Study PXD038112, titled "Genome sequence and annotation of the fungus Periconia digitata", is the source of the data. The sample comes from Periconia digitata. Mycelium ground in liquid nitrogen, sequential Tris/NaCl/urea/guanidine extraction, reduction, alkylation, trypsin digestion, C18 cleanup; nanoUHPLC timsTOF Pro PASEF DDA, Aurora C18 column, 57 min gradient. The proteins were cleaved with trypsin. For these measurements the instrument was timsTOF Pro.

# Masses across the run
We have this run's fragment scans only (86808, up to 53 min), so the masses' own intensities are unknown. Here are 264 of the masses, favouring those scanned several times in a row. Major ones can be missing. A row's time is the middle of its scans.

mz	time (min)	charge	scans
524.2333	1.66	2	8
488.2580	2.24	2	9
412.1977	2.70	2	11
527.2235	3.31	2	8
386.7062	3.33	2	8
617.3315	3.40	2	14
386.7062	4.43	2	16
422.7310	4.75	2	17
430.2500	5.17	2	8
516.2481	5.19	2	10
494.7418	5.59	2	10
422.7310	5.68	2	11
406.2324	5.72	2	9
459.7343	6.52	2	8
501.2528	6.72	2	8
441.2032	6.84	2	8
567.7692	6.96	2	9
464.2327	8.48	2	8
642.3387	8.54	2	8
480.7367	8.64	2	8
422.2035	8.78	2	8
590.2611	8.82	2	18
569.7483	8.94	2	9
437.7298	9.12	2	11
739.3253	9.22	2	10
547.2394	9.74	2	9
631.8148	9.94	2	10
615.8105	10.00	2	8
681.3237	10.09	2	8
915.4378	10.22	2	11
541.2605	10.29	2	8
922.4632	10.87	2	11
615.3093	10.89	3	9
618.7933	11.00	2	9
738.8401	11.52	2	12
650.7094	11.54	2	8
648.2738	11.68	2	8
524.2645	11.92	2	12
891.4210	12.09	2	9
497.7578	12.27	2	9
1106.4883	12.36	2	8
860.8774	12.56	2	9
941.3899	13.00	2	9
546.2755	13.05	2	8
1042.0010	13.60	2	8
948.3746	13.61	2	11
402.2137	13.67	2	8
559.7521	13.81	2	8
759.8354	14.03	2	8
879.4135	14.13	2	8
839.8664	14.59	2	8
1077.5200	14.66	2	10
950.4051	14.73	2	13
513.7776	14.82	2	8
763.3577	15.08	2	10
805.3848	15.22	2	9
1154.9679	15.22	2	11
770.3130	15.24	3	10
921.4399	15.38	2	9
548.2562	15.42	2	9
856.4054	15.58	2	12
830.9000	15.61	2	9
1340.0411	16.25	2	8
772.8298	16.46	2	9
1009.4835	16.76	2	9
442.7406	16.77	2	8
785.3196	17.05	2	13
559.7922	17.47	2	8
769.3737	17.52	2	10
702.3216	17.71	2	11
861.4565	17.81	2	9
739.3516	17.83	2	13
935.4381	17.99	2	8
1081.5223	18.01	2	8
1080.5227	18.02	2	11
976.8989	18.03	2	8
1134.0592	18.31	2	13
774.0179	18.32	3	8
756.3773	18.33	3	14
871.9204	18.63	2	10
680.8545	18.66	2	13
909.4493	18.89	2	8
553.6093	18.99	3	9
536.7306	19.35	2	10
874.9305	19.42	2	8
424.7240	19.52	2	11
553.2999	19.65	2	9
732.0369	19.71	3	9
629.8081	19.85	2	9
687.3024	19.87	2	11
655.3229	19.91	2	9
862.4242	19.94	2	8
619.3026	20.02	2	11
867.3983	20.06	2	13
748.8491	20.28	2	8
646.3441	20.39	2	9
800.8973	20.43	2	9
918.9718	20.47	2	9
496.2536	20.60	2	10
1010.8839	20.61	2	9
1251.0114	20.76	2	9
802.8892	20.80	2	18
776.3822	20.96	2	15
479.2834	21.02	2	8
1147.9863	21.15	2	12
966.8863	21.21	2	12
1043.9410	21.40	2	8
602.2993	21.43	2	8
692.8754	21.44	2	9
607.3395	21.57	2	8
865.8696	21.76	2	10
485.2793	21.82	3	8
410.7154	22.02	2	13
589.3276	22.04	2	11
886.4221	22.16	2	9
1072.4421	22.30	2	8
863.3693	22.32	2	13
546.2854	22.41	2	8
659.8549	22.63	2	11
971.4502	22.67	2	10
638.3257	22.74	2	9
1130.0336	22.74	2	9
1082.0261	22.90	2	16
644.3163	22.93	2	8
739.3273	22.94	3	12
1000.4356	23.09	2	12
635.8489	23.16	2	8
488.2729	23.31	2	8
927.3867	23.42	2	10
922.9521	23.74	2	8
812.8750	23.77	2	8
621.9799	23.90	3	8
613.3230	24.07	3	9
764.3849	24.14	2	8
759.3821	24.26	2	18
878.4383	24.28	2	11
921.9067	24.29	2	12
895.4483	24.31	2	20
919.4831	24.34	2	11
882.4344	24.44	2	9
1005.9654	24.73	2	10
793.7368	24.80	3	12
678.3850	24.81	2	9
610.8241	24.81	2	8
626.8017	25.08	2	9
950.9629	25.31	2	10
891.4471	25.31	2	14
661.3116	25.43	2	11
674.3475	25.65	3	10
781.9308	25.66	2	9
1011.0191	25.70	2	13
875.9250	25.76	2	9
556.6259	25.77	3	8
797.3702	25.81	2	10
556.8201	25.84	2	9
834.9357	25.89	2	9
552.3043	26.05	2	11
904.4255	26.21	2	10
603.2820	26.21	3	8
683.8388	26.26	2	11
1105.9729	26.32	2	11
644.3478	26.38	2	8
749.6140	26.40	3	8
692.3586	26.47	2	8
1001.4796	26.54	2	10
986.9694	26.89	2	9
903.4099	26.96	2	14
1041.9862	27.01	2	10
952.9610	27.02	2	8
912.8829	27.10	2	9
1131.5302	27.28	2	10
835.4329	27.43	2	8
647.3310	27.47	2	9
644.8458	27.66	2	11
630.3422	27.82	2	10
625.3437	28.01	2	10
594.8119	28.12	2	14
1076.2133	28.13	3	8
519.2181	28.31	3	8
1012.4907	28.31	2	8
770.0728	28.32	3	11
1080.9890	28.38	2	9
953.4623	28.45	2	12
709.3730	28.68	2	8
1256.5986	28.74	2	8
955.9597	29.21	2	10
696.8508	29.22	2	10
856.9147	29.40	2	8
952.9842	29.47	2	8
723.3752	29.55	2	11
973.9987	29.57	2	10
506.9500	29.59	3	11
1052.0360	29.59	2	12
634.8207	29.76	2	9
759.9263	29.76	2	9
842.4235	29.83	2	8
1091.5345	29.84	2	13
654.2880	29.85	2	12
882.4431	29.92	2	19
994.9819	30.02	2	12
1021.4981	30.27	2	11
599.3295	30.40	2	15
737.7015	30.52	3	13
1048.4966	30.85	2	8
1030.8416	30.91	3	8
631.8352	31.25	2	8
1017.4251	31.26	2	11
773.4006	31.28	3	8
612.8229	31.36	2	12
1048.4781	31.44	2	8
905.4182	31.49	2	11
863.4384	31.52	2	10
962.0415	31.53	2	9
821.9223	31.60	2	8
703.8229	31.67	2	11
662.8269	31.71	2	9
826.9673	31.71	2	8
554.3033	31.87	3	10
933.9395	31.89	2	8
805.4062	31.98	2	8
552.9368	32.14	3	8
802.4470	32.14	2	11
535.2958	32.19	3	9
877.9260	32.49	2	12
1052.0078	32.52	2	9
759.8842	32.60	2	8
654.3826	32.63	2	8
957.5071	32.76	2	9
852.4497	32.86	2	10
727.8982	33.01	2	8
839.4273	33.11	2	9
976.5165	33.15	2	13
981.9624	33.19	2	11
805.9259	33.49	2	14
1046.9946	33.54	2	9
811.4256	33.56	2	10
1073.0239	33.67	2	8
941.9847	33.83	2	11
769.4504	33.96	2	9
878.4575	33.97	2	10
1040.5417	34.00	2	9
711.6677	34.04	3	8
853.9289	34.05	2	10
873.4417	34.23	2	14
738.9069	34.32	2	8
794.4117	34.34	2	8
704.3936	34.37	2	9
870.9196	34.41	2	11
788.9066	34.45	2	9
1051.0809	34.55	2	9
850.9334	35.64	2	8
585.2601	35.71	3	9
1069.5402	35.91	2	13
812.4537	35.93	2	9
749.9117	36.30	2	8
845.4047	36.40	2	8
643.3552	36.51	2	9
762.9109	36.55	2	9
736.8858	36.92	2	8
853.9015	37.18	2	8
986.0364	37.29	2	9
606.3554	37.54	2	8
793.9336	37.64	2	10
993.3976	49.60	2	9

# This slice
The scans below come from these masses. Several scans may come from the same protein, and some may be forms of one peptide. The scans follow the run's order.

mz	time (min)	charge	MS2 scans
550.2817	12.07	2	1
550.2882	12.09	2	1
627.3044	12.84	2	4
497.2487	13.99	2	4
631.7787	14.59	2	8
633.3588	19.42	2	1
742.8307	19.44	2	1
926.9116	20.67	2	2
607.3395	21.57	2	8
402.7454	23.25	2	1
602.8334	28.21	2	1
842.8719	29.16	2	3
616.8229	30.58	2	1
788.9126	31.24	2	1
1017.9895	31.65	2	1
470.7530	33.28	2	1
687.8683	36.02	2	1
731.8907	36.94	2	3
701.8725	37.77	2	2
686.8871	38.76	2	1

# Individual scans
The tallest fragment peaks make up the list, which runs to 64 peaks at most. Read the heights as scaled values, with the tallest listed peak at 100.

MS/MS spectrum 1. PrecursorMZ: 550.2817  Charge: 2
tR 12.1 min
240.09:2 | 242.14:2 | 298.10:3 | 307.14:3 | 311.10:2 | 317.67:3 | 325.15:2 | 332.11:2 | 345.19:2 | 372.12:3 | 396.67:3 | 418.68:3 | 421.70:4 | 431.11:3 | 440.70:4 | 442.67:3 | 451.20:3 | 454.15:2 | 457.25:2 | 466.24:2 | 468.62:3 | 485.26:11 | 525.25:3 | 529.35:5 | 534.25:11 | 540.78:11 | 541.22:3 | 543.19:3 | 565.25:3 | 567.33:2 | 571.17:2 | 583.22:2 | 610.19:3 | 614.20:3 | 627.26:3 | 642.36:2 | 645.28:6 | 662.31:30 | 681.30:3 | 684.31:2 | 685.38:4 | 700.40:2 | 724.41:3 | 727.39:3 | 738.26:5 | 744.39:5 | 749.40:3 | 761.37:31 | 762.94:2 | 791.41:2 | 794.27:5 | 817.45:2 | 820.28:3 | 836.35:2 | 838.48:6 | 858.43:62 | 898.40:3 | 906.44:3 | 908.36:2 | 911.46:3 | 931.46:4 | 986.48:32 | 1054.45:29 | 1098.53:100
Rank 1: LGAPVQETER (0.99)
From: Syntaxin (PDIGIT_LOCUS6633, A0A9W4UCB5)
Ions assigned: y7+ at 858.43, y9+ at 986.48, y6+ at 761.37, y5+ at 662.31, y4+ at 534.25, y5-NH3+ at 645.28, y8-H2O+ at 911.46

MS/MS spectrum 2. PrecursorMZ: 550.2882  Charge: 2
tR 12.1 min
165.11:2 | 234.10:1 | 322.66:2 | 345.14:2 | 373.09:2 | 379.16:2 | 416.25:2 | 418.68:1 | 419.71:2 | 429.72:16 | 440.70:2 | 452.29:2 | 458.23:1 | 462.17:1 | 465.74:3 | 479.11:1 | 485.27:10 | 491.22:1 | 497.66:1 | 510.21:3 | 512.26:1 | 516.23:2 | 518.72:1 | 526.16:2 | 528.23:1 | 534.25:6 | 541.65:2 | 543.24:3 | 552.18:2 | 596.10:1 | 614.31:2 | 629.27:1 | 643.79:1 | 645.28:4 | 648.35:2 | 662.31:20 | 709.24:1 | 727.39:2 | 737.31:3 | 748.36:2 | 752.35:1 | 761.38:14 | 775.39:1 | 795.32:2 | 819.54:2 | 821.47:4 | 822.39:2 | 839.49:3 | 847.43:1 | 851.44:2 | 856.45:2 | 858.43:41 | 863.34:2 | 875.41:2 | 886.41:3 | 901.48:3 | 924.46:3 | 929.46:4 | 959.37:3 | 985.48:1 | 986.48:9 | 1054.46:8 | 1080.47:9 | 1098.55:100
The same precursor as scan 1 and at about the same time. The peaks in common include scan 1's y4+, y5+, y6+, y7+ and y9+.
Rank 1: LGAPVQETER (0.99)
From: Syntaxin (PDIGIT_LOCUS6633, A0A9W4UCB5)
Ions assigned: y7+ at 858.43, y5+ at 662.31, y7++ at 429.72, y6+ at 761.38, y9+ at 986.48, y4+ at 534.25, y8+ at 929.46, y5-NH3+ at 645.28

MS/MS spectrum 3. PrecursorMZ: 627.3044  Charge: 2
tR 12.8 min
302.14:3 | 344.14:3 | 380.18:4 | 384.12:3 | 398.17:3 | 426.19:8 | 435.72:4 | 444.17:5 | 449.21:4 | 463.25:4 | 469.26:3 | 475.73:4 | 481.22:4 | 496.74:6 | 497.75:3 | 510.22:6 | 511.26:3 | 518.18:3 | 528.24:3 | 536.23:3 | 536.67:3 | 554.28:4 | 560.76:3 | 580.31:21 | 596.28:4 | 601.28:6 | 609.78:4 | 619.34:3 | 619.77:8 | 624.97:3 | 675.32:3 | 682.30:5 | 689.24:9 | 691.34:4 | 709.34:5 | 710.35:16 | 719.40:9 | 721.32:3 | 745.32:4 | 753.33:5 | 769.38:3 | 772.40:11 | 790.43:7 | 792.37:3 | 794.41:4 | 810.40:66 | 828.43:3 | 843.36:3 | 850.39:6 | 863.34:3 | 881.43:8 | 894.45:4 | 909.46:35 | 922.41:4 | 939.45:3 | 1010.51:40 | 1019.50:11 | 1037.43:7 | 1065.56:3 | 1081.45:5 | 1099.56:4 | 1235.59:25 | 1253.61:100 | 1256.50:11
Rank 1: DQTVTEAYAQK (0.99)
From: xanthine dehydrogenase (PDIGIT_LOCUS12750, A0A9W4XPJ6)
Ions assigned: y7+ at 810.40, y9+ at 1010.51, y8+ at 909.46, y5+ at 580.31, b4-H2O+ at 426.19, y9-H2O++ at 496.74, y6+ at 709.34, b7+ at 745.32, y6-H2O+ at 691.34, y7-H2O+ at 792.37

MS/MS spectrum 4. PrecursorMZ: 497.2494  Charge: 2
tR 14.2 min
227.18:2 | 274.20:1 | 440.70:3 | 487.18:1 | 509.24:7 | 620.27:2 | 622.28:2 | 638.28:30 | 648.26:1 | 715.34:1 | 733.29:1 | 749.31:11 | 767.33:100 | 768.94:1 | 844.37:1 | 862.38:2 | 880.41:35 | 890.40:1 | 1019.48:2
Rank 1: LLEENYGR (0.99)
From: Farnesyl pyrophosphate synthase (PDIGIT_LOCUS2705, A0A9W4U4E1)
Ions assigned: y6+ at 767.33, y7+ at 880.41, y5+ at 638.28, y6-H2O+ at 749.31, y4+ at 509.24, y7++ at 440.70, b2+ at 227.18, y5-H2O+ at 620.27

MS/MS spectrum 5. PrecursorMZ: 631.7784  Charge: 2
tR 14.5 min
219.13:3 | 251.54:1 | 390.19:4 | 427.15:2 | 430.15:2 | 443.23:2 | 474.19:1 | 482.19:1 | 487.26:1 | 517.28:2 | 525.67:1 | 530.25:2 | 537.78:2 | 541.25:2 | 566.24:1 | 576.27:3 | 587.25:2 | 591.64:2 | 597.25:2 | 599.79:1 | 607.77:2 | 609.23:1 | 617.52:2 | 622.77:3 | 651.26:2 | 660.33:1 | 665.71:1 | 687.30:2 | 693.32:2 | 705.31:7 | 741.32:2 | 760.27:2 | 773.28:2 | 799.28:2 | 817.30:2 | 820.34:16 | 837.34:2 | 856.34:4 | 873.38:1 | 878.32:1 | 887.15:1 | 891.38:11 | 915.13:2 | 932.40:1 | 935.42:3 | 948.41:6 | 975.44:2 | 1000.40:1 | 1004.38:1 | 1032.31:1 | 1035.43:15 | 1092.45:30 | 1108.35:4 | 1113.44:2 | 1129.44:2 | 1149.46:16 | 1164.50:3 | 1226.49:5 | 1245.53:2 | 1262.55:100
Rank 1: LGGSGADEWGGEK (0.99)
From: Syntaxin (PDIGIT_LOCUS6633, A0A9W4UCB5)
Ions assigned: p+ at 1262.55, y11+ at 1092.45, y12+ at 1149.46, y7+ at 820.34, y10+ at 1035.43, y8+ at 891.38, y6+ at 705.31, y9+ at 948.41, y5+ at 576.27, b6+ at 443.23, b8+ at 687.30, y12-H2O++ at 566.24, b9+ at 873.38

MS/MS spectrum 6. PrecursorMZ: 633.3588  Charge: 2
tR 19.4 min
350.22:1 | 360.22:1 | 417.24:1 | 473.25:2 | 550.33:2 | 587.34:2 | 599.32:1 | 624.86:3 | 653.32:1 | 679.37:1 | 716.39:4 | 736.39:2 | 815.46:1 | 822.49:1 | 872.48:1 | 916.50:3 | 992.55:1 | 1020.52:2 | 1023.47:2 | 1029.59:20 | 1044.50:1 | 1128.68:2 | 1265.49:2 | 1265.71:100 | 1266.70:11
Rank 1: HVITVEGIGNVK (0.99)
From: xanthine dehydrogenase (PDIGIT_LOCUS12750, A0A9W4XPJ6)
Ions assigned: p+ at 1265.71, y10+ at 1029.59, y7+ at 716.39, y9+ at 916.50, p-NH3++ at 624.86, y6+ at 587.34, b7+ at 736.39, y11+ at 1128.68, b5+ at 550.33, b10+ at 1020.52, y8+ at 815.46, y3+ at 360.22, y4+ at 417.24, b6+ at 679.37, b3+ at 350.22, a10+ at 992.55

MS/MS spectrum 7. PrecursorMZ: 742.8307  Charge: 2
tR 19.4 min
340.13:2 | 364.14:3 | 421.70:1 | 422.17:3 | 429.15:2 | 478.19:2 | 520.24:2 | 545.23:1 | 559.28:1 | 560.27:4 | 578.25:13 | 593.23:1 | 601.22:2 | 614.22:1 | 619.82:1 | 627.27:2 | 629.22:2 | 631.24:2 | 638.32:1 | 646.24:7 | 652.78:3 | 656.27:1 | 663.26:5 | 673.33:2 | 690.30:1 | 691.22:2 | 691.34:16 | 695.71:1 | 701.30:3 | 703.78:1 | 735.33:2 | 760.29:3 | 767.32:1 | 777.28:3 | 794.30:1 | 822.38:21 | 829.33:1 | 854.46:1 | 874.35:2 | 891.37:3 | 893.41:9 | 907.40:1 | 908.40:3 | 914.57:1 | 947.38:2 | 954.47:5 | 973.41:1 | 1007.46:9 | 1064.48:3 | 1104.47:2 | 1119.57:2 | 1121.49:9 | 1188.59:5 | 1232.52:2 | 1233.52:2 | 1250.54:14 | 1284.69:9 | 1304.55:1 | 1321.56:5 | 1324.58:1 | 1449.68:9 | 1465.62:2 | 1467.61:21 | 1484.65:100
Rank 1: YAENNAMLGVC(+57.02)DK (0.99)
From: Ubiquinone biosynthesis monooxygenase COQ6, mitochondrial (COQ6, A0A9W4U5Y3)
Ions assigned: y7+ at 822.38, y6+ at 691.34, y11+ at 1250.54, y5+ at 578.25, y10+ at 1121.49, y8+ at 893.41, y9+ at 1007.46, b6-NH3+ at 646.24, y12+ at 1321.56, b6+ at 663.26, b7-NH3+ at 777.28, y12-NH3++ at 652.78, b3+ at 364.14, y3+ at 422.17, y10-NH3+ at 1104.47, y11-NH3+ at 1233.52, y11-H2O+ at 1232.52, b4+ at 478.19, y6-H2O+ at 673.33, b9-NH3+ at 947.38, y12-NH3+ at 1304.55, b8+ at 907.40, b7+ at 794.30

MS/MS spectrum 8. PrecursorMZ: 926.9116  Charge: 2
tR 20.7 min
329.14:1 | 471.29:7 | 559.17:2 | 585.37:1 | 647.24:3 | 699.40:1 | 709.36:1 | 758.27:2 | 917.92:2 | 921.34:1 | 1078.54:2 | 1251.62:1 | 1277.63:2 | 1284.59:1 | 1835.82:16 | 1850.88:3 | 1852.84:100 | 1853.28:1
Rank 1: QC(+57.02)TGEAQYTDDIPVQK (0.90)
From: xanthine dehydrogenase (PDIGIT_LOCUS12750, A0A9W4XPJ6)
Ions assigned: y4+ at 471.29, b6+ at 647.24, y9+ at 1078.54, p-H2O++ at 917.92, b5-NH3+ at 559.17, y11+ at 1277.63, b7-NH3+ at 758.27, b8-NH3+ at 921.34, y6+ at 699.40

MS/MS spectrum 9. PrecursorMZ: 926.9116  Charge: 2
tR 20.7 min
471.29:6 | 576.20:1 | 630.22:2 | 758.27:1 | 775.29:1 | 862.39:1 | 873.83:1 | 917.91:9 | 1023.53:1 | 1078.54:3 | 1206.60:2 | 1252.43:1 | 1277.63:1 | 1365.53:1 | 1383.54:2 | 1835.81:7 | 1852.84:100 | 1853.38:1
The same precursor as scan 8 and at about the same time. The peaks in common include that scan's y4+, y9+ and y11+.
Rank 1: QC(+57.02)TGEAQYTDDIPVQK (0.90)
From: xanthine dehydrogenase (PDIGIT_LOCUS12750, A0A9W4XPJ6)
Ions assigned: p+ at 1852.84, p-H2O++ at 917.91, y4+ at 471.29, y9+ at 1078.54, b6-NH3+ at 630.22, y10+ at 1206.60, b11-NH3+ at 1252.43, b5+ at 576.20, b7+ at 775.29, b7-NH3+ at 758.27, y11+ at 1277.63, b12-NH3+ at 1365.53

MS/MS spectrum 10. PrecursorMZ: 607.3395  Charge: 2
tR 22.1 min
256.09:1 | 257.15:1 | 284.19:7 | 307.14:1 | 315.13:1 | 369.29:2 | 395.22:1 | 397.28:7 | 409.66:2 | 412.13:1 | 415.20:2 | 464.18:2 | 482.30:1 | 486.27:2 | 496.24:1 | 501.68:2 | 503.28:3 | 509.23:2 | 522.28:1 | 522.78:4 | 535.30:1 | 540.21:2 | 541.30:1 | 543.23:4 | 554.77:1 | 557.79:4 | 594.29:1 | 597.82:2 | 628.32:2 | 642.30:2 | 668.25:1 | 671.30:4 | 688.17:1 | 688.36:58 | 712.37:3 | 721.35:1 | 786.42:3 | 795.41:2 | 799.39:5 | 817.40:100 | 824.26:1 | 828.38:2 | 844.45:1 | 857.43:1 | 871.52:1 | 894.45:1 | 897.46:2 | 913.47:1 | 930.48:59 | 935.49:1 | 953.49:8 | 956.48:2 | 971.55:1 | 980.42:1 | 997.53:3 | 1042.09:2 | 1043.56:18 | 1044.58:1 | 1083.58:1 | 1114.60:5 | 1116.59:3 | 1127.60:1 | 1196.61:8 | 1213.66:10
Rank 1: VALIEGQDLQK (0.99)
From: Ubiquinone biosynthesis monooxygenase COQ6, mitochondrial (COQ6, A0A9W4U5Y3)
Ions assigned: y7+ at 817.40, y8+ at 930.48, y6+ at 688.36, y9+ at 1043.56, p+ at 1213.66, b3+ at 284.19, b4+ at 397.28, y10+ at 1114.60, y7-H2O+ at 799.39, y4+ at 503.28, int(EGQ) at 315.13, y9++ at 522.28

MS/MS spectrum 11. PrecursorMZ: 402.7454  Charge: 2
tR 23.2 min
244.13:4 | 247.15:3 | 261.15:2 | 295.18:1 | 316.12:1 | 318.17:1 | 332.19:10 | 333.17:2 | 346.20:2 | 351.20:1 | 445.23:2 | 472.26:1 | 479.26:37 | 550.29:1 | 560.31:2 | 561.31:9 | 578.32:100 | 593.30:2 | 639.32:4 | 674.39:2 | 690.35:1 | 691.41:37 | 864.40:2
Rank 1: LISTSRK (0.60)
From: Syntaxin (PDIGIT_LOCUS6633, A0A9W4UCB5), if the peptide is right
Ions assigned: y5+ at 578.32, y6+ at 691.41, y5-NH3+ at 561.31, y5-H2O+ at 560.31, y6-NH3+ at 674.39

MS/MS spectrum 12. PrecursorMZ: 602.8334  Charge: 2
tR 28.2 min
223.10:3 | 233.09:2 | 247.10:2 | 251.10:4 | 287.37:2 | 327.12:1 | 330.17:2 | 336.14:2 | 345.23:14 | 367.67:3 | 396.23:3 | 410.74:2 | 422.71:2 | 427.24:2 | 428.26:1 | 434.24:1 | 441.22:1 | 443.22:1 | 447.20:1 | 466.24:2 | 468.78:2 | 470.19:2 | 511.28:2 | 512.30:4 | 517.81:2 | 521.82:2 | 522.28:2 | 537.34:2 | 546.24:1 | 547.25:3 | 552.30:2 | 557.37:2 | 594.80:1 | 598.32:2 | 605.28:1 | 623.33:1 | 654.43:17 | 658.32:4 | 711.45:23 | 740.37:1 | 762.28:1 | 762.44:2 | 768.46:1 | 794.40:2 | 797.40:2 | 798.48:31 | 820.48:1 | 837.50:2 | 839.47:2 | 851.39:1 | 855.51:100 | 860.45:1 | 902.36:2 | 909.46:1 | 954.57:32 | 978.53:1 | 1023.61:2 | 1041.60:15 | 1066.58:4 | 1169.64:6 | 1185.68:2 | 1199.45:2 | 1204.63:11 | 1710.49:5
Rank 1: YSVGSGPLVGLR (0.99)
From: Ubiquinone biosynthesis monooxygenase COQ6, mitochondrial (COQ6, A0A9W4U5Y3)
Ions assigned: y9+ at 855.51, y10+ at 954.57, y8+ at 798.48, y7+ at 711.45, y6+ at 654.43, y11+ at 1041.60, y3+ at 345.23, y11-H2O++ at 512.30, b2+ at 251.10, y9-H2O+ at 837.50, y5+ at 557.37, b2-H2O+ at 233.09, y10-H2O++ at 468.78, b9+ at 860.45, y9++ at 428.26

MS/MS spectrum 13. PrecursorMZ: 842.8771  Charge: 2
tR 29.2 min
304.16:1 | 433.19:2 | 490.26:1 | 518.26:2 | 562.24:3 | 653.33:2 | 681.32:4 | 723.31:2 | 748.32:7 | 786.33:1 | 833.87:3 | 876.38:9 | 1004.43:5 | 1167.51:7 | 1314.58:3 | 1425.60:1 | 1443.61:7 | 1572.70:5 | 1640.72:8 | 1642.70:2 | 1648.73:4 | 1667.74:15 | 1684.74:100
Rank 1: LQEFYQQWEEER (0.99)
From: Farnesyl pyrophosphate synthase (PDIGIT_LOCUS2705, A0A9W4U4E1)
Ions assigned: p+ at 1684.74, y6+ at 876.38, y5+ at 748.32, y10+ at 1443.61, y8+ at 1167.51, y7+ at 1004.43, b5+ at 681.32, y9+ at 1314.58, y4+ at 562.24, p-H2O++ at 833.87, b4+ at 518.26, a5+ at 653.33, y11++ at 786.33, y10-H2O+ at 1425.60, y2+ at 304.16

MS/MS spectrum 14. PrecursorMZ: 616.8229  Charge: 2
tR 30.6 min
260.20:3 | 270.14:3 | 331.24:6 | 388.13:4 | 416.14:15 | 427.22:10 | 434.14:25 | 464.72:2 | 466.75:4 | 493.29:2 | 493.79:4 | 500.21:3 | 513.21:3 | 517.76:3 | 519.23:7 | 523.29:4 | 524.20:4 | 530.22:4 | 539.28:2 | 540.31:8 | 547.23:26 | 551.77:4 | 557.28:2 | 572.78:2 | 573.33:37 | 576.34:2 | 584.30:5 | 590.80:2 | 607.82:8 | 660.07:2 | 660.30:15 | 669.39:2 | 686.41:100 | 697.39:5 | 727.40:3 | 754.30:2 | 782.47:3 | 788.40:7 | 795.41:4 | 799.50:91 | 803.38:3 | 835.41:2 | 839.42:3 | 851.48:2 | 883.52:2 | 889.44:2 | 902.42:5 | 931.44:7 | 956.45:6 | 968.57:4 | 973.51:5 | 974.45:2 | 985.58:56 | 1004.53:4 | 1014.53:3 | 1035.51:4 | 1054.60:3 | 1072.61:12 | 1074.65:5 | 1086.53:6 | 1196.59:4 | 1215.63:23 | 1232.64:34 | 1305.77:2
Rank 1: C(+57.02)SWLINQALK (0.99)
From: Farnesyl pyrophosphate synthase (PDIGIT_LOCUS2705, A0A9W4U4E1)
Ions assigned: y6+ at 686.41, y7+ at 799.50, y8+ at 985.58, y5+ at 573.33, p+ at 1232.64, b4+ at 547.23, b3+ at 434.14, b3-H2O+ at 416.14, b5+ at 660.30, y9+ at 1072.61, int(INQA) at 427.22, p-H2O++ at 607.82, a4+ at 519.23, b9+ at 1086.53, y3+ at 331.24, b7+ at 902.42, y8-NH3+ at 968.57, y7-NH3+ at 782.47, y9-H2O+ at 1054.60, y6-NH3+ at 669.39, y8++ at 493.29

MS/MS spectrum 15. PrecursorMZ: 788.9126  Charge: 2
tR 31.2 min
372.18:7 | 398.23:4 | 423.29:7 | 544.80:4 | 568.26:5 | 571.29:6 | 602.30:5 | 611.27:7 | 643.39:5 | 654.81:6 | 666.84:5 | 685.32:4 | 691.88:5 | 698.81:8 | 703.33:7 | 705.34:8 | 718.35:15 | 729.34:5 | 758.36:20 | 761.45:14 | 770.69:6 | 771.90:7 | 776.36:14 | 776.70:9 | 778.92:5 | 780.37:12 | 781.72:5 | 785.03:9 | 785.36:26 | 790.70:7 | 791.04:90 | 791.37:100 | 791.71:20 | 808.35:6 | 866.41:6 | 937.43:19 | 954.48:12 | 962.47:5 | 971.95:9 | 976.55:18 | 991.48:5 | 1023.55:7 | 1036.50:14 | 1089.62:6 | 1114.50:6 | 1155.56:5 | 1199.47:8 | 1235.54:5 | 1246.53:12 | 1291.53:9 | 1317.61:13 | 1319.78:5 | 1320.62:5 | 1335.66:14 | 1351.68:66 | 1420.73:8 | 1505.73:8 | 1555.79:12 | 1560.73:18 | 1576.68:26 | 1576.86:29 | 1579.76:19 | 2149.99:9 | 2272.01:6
Rank 1: MIENLNTTTALLSR (0.60)
From: Ubiquinone biosynthesis monooxygenase COQ6, mitochondrial (COQ6, A0A9W4U5Y3), if the peptide is right
Ions assigned: y9+ at 976.55, y7+ at 761.45, y10+ at 1089.62, y6-NH3+ at 643.39

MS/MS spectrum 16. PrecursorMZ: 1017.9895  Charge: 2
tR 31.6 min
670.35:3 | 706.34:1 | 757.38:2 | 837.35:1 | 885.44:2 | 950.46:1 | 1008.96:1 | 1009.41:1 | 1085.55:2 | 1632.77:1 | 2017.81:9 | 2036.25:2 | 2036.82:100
Rank 1: SEFGETSVLSLQSPATPER (0.90)
From: xanthine dehydrogenase (PDIGIT_LOCUS12750, A0A9W4XPJ6)
Ions assigned: y6+ at 670.35, y8+ at 885.44, y7+ at 757.38, y10+ at 1085.55, b9+ at 950.46, b8+ at 837.35

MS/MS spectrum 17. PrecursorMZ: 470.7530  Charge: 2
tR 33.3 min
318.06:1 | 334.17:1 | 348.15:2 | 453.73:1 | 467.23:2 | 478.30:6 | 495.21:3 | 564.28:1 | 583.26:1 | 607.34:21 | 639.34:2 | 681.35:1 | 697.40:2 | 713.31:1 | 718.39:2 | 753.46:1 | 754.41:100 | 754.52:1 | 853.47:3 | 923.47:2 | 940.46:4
Rank 1: SVFEAFLK (0.99)
From: Farnesyl pyrophosphate synthase (PDIGIT_LOCUS2705, A0A9W4U4E1)
Ions assigned: y6+ at 754.41, y5+ at 607.34, y4+ at 478.30, y7+ at 853.47, int(FEA) at 348.15

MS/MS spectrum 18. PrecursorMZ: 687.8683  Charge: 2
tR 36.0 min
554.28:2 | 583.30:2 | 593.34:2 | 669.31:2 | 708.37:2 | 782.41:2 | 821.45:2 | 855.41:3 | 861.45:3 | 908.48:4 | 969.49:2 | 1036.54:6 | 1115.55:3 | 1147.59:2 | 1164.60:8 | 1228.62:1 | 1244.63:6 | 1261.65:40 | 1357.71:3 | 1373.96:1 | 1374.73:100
Rank 1: LPQQSLDWFIK (0.99)
From: Farnesyl pyrophosphate synthase (PDIGIT_LOCUS2705, A0A9W4U4E1)
Ions assigned: p+ at 1374.73, y10+ at 1261.65, y9+ at 1164.60, y10-NH3+ at 1244.63, y8+ at 1036.54, y7+ at 908.48, b9+ at 1115.55, y4+ at 593.34, b7+ at 782.41, int(PQQSLD) at 669.31, b5+ at 554.28, y6+ at 821.45, y5+ at 708.37, b10+ at 1228.62

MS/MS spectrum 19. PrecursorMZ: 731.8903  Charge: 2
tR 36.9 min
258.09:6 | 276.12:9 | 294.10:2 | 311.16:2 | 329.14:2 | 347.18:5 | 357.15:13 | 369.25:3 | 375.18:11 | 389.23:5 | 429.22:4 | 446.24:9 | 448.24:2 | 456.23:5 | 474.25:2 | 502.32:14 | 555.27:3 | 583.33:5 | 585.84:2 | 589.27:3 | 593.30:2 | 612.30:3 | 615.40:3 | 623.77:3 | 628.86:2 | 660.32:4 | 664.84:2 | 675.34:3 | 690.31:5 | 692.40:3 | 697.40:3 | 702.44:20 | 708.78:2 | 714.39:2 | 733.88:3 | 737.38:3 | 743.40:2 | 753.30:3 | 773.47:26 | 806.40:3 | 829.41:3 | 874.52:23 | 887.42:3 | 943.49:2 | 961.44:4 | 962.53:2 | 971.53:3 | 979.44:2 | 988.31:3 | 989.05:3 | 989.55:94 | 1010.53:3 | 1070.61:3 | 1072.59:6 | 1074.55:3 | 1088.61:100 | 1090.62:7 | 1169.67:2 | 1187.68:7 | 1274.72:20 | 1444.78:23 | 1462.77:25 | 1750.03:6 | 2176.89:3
Rank 1: GMSVVDTASILLEK (0.99)
From: Farnesyl pyrophosphate synthase (PDIGIT_LOCUS2705, A0A9W4U4E1)
Ions assigned: y10+ at 1088.61, y9+ at 989.55, y7+ at 773.47, y8+ at 874.52, y6+ at 702.44, y12+ at 1274.72, y4+ at 502.32, b4-H2O+ at 357.15, y11+ at 1187.68, b3-H2O+ at 258.09, b7+ at 690.31, b5-H2O+ at 456.23, y9-H2O+ at 971.53, b6+ at 589.27, b11+ at 1074.55, y5+ at 615.40, y10-H2O+ at 1070.61, y11-H2O+ at 1169.67, y12-H2O++ at 628.86, y11-NH3++ at 585.84

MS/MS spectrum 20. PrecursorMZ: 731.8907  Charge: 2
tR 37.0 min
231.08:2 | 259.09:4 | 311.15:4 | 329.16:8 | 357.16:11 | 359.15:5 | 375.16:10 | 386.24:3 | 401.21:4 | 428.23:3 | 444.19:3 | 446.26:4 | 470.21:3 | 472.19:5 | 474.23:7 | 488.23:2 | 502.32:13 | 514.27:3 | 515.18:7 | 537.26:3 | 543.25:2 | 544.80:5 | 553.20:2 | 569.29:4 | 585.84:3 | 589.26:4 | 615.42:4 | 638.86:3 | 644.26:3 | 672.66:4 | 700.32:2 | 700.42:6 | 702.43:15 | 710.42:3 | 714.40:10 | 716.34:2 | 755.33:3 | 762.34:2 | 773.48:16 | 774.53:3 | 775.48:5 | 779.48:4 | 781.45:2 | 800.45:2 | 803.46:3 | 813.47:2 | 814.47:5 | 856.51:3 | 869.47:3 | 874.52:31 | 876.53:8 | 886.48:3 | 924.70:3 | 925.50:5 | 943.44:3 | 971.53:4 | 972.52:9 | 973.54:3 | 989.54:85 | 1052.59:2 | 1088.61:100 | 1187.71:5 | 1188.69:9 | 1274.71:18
Same precursor as scan 19 and at about the same time. Shared peaks include scan 19's b6+, y4+, y6+, y7+, y8+, y9+, y10+ and y12+.
Rank 1: GMSVVDTASILLEK (0.99)
From: Farnesyl pyrophosphate synthase (PDIGIT_LOCUS2705, A0A9W4U4E1)
Ions assigned: y10+ at 1088.61, y9+ at 989.54, y8+ at 874.52, y12+ at 1274.71, y7+ at 773.48, y6+ at 702.43, y4+ at 502.32, b4-H2O+ at 357.16, b4+ at 375.16, y9-NH3+ at 972.52, b5+ at 474.23, y10++ at 544.80, b6+ at 589.26, y5+ at 615.42, y9-H2O+ at 971.53, y11-NH3++ at 585.84, b10-H2O+ at 943.44, y8-H2O+ at 856.51

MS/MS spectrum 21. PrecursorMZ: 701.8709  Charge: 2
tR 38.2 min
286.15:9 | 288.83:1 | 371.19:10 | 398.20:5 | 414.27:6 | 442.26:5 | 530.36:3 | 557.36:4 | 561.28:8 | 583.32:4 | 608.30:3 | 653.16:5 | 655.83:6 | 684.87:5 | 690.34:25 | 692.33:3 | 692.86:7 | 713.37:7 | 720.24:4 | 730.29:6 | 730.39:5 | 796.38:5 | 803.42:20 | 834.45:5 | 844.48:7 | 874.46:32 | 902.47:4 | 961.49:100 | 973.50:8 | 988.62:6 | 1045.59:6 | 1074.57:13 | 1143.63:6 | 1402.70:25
Rank 1: AGSLLSALEEGLSR (0.90)
From: Syntaxin (PDIGIT_LOCUS6633, A0A9W4UCB5)
Ions assigned: y9+ at 961.49, y8+ at 874.46, y6+ at 690.34, y7+ at 803.42, y10+ at 1074.57, y5+ at 561.28, p-H2O++ at 692.86, b5+ at 442.26

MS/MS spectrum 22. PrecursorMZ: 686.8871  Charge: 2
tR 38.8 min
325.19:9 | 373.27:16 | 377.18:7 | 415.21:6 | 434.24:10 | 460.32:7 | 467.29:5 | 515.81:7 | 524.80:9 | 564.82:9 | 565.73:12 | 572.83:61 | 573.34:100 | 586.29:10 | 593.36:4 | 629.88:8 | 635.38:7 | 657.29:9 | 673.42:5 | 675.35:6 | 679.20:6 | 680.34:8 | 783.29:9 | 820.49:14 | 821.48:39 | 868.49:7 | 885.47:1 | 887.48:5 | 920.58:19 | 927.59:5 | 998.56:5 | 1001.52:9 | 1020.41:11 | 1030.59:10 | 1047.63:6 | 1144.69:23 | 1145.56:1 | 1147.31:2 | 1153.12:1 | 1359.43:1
Rank 1: DIPQVFNVSLLK (0.99)
From: xanthine dehydrogenase (PDIGIT_LOCUS12750, A0A9W4XPJ6)
Ions assigned: y10++ at 572.83, y10+ at 1144.69, y3+ at 373.27, y7+ at 820.49, y9-NH3+ at 1030.59, y4+ at 460.32, y9-NH3++ at 515.81, y9+ at 1047.63, y6+ at 673.42

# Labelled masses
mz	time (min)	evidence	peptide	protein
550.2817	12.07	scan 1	LGAPVQETER	Syntaxin (A0A9W4UCB5)
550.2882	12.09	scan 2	LGAPVQETER	Syntaxin (A0A9W4UCB5)
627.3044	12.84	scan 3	DQTVTEAYAQK	xanthine dehydrogenase (A0A9W4XPJ6)
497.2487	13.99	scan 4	LLEENYGR	Farnesyl pyrophosphate synthase (A0A9W4U4E1)
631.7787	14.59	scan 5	LGGSGADEWGGEK	Syntaxin (A0A9W4UCB5)
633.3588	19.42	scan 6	HVITVEGIGNVK	xanthine dehydrogenase (A0A9W4XPJ6)
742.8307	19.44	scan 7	YAENNAMLGVC(+57.02)DK	COQ6
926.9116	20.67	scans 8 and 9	QC(+57.02)TGEAQYTDDIPVQK	xanthine dehydrogenase (A0A9W4XPJ6)
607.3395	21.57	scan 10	VALIEGQDLQK	COQ6
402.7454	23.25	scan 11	LISTSRK (uncertain)	Syntaxin (A0A9W4UCB5), if the peptide is right
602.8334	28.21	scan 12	YSVGSGPLVGLR	COQ6
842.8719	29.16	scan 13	LQEFYQQWEEER	Farnesyl pyrophosphate synthase (A0A9W4U4E1)
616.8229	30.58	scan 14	C(+57.02)SWLINQALK	Farnesyl pyrophosphate synthase (A0A9W4U4E1)
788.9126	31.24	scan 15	MIENLNTTTALLSR (uncertain)	COQ6, if the peptide is right
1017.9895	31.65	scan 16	SEFGETSVLSLQSPATPER	xanthine dehydrogenase (A0A9W4XPJ6)
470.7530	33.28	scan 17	SVFEAFLK	Farnesyl pyrophosphate synthase (A0A9W4U4E1)
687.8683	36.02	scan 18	LPQQSLDWFIK	Farnesyl pyrophosphate synthase (A0A9W4U4E1)
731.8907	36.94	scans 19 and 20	GMSVVDTASILLEK	Farnesyl pyrophosphate synthase (A0A9W4U4E1)
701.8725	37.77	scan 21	AGSLLSALEEGLSR	Syntaxin (A0A9W4UCB5)
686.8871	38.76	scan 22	DIPQVFNVSLLK	xanthine dehydrogenase (A0A9W4XPJ6)

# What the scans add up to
- Scans 1, 2, 5 and 21: 3 peptides of Syntaxin (PDIGIT_LOCUS6633, A0A9W4UCB5). These scans cover residues 194-220 and 293-302 of its 379 residues. Scan 11 may belong here too.
- Scans 3, 6, 8, 9, 16 and 22: 5 peptides of xanthine dehydrogenase (PDIGIT_LOCUS12750, A0A9W4XPJ6). These scans cover residues 108-119, 580-590, 604-619, 1260-1271 and 1311-1329 of its 1357 residues.
- Scans 4, 13, 14, 17, 18, 19 and 20: 6 peptides of Farnesyl pyrophosphate synthase (PDIGIT_LOCUS2705, A0A9W4U4E1). These scans cover residues 30-40, 54-67, 261-270, 279-286, 304-315 and 335-342 of its 349 residues.
- Scans 7, 10 and 12: 3 peptides of Ubiquinone biosynthesis monooxygenase COQ6, mitochondrial (COQ6, A0A9W4U5Y3). These scans cover residues 71-81, 443-455 and 460-471 of its 496 residues. Scan 15 may belong here too.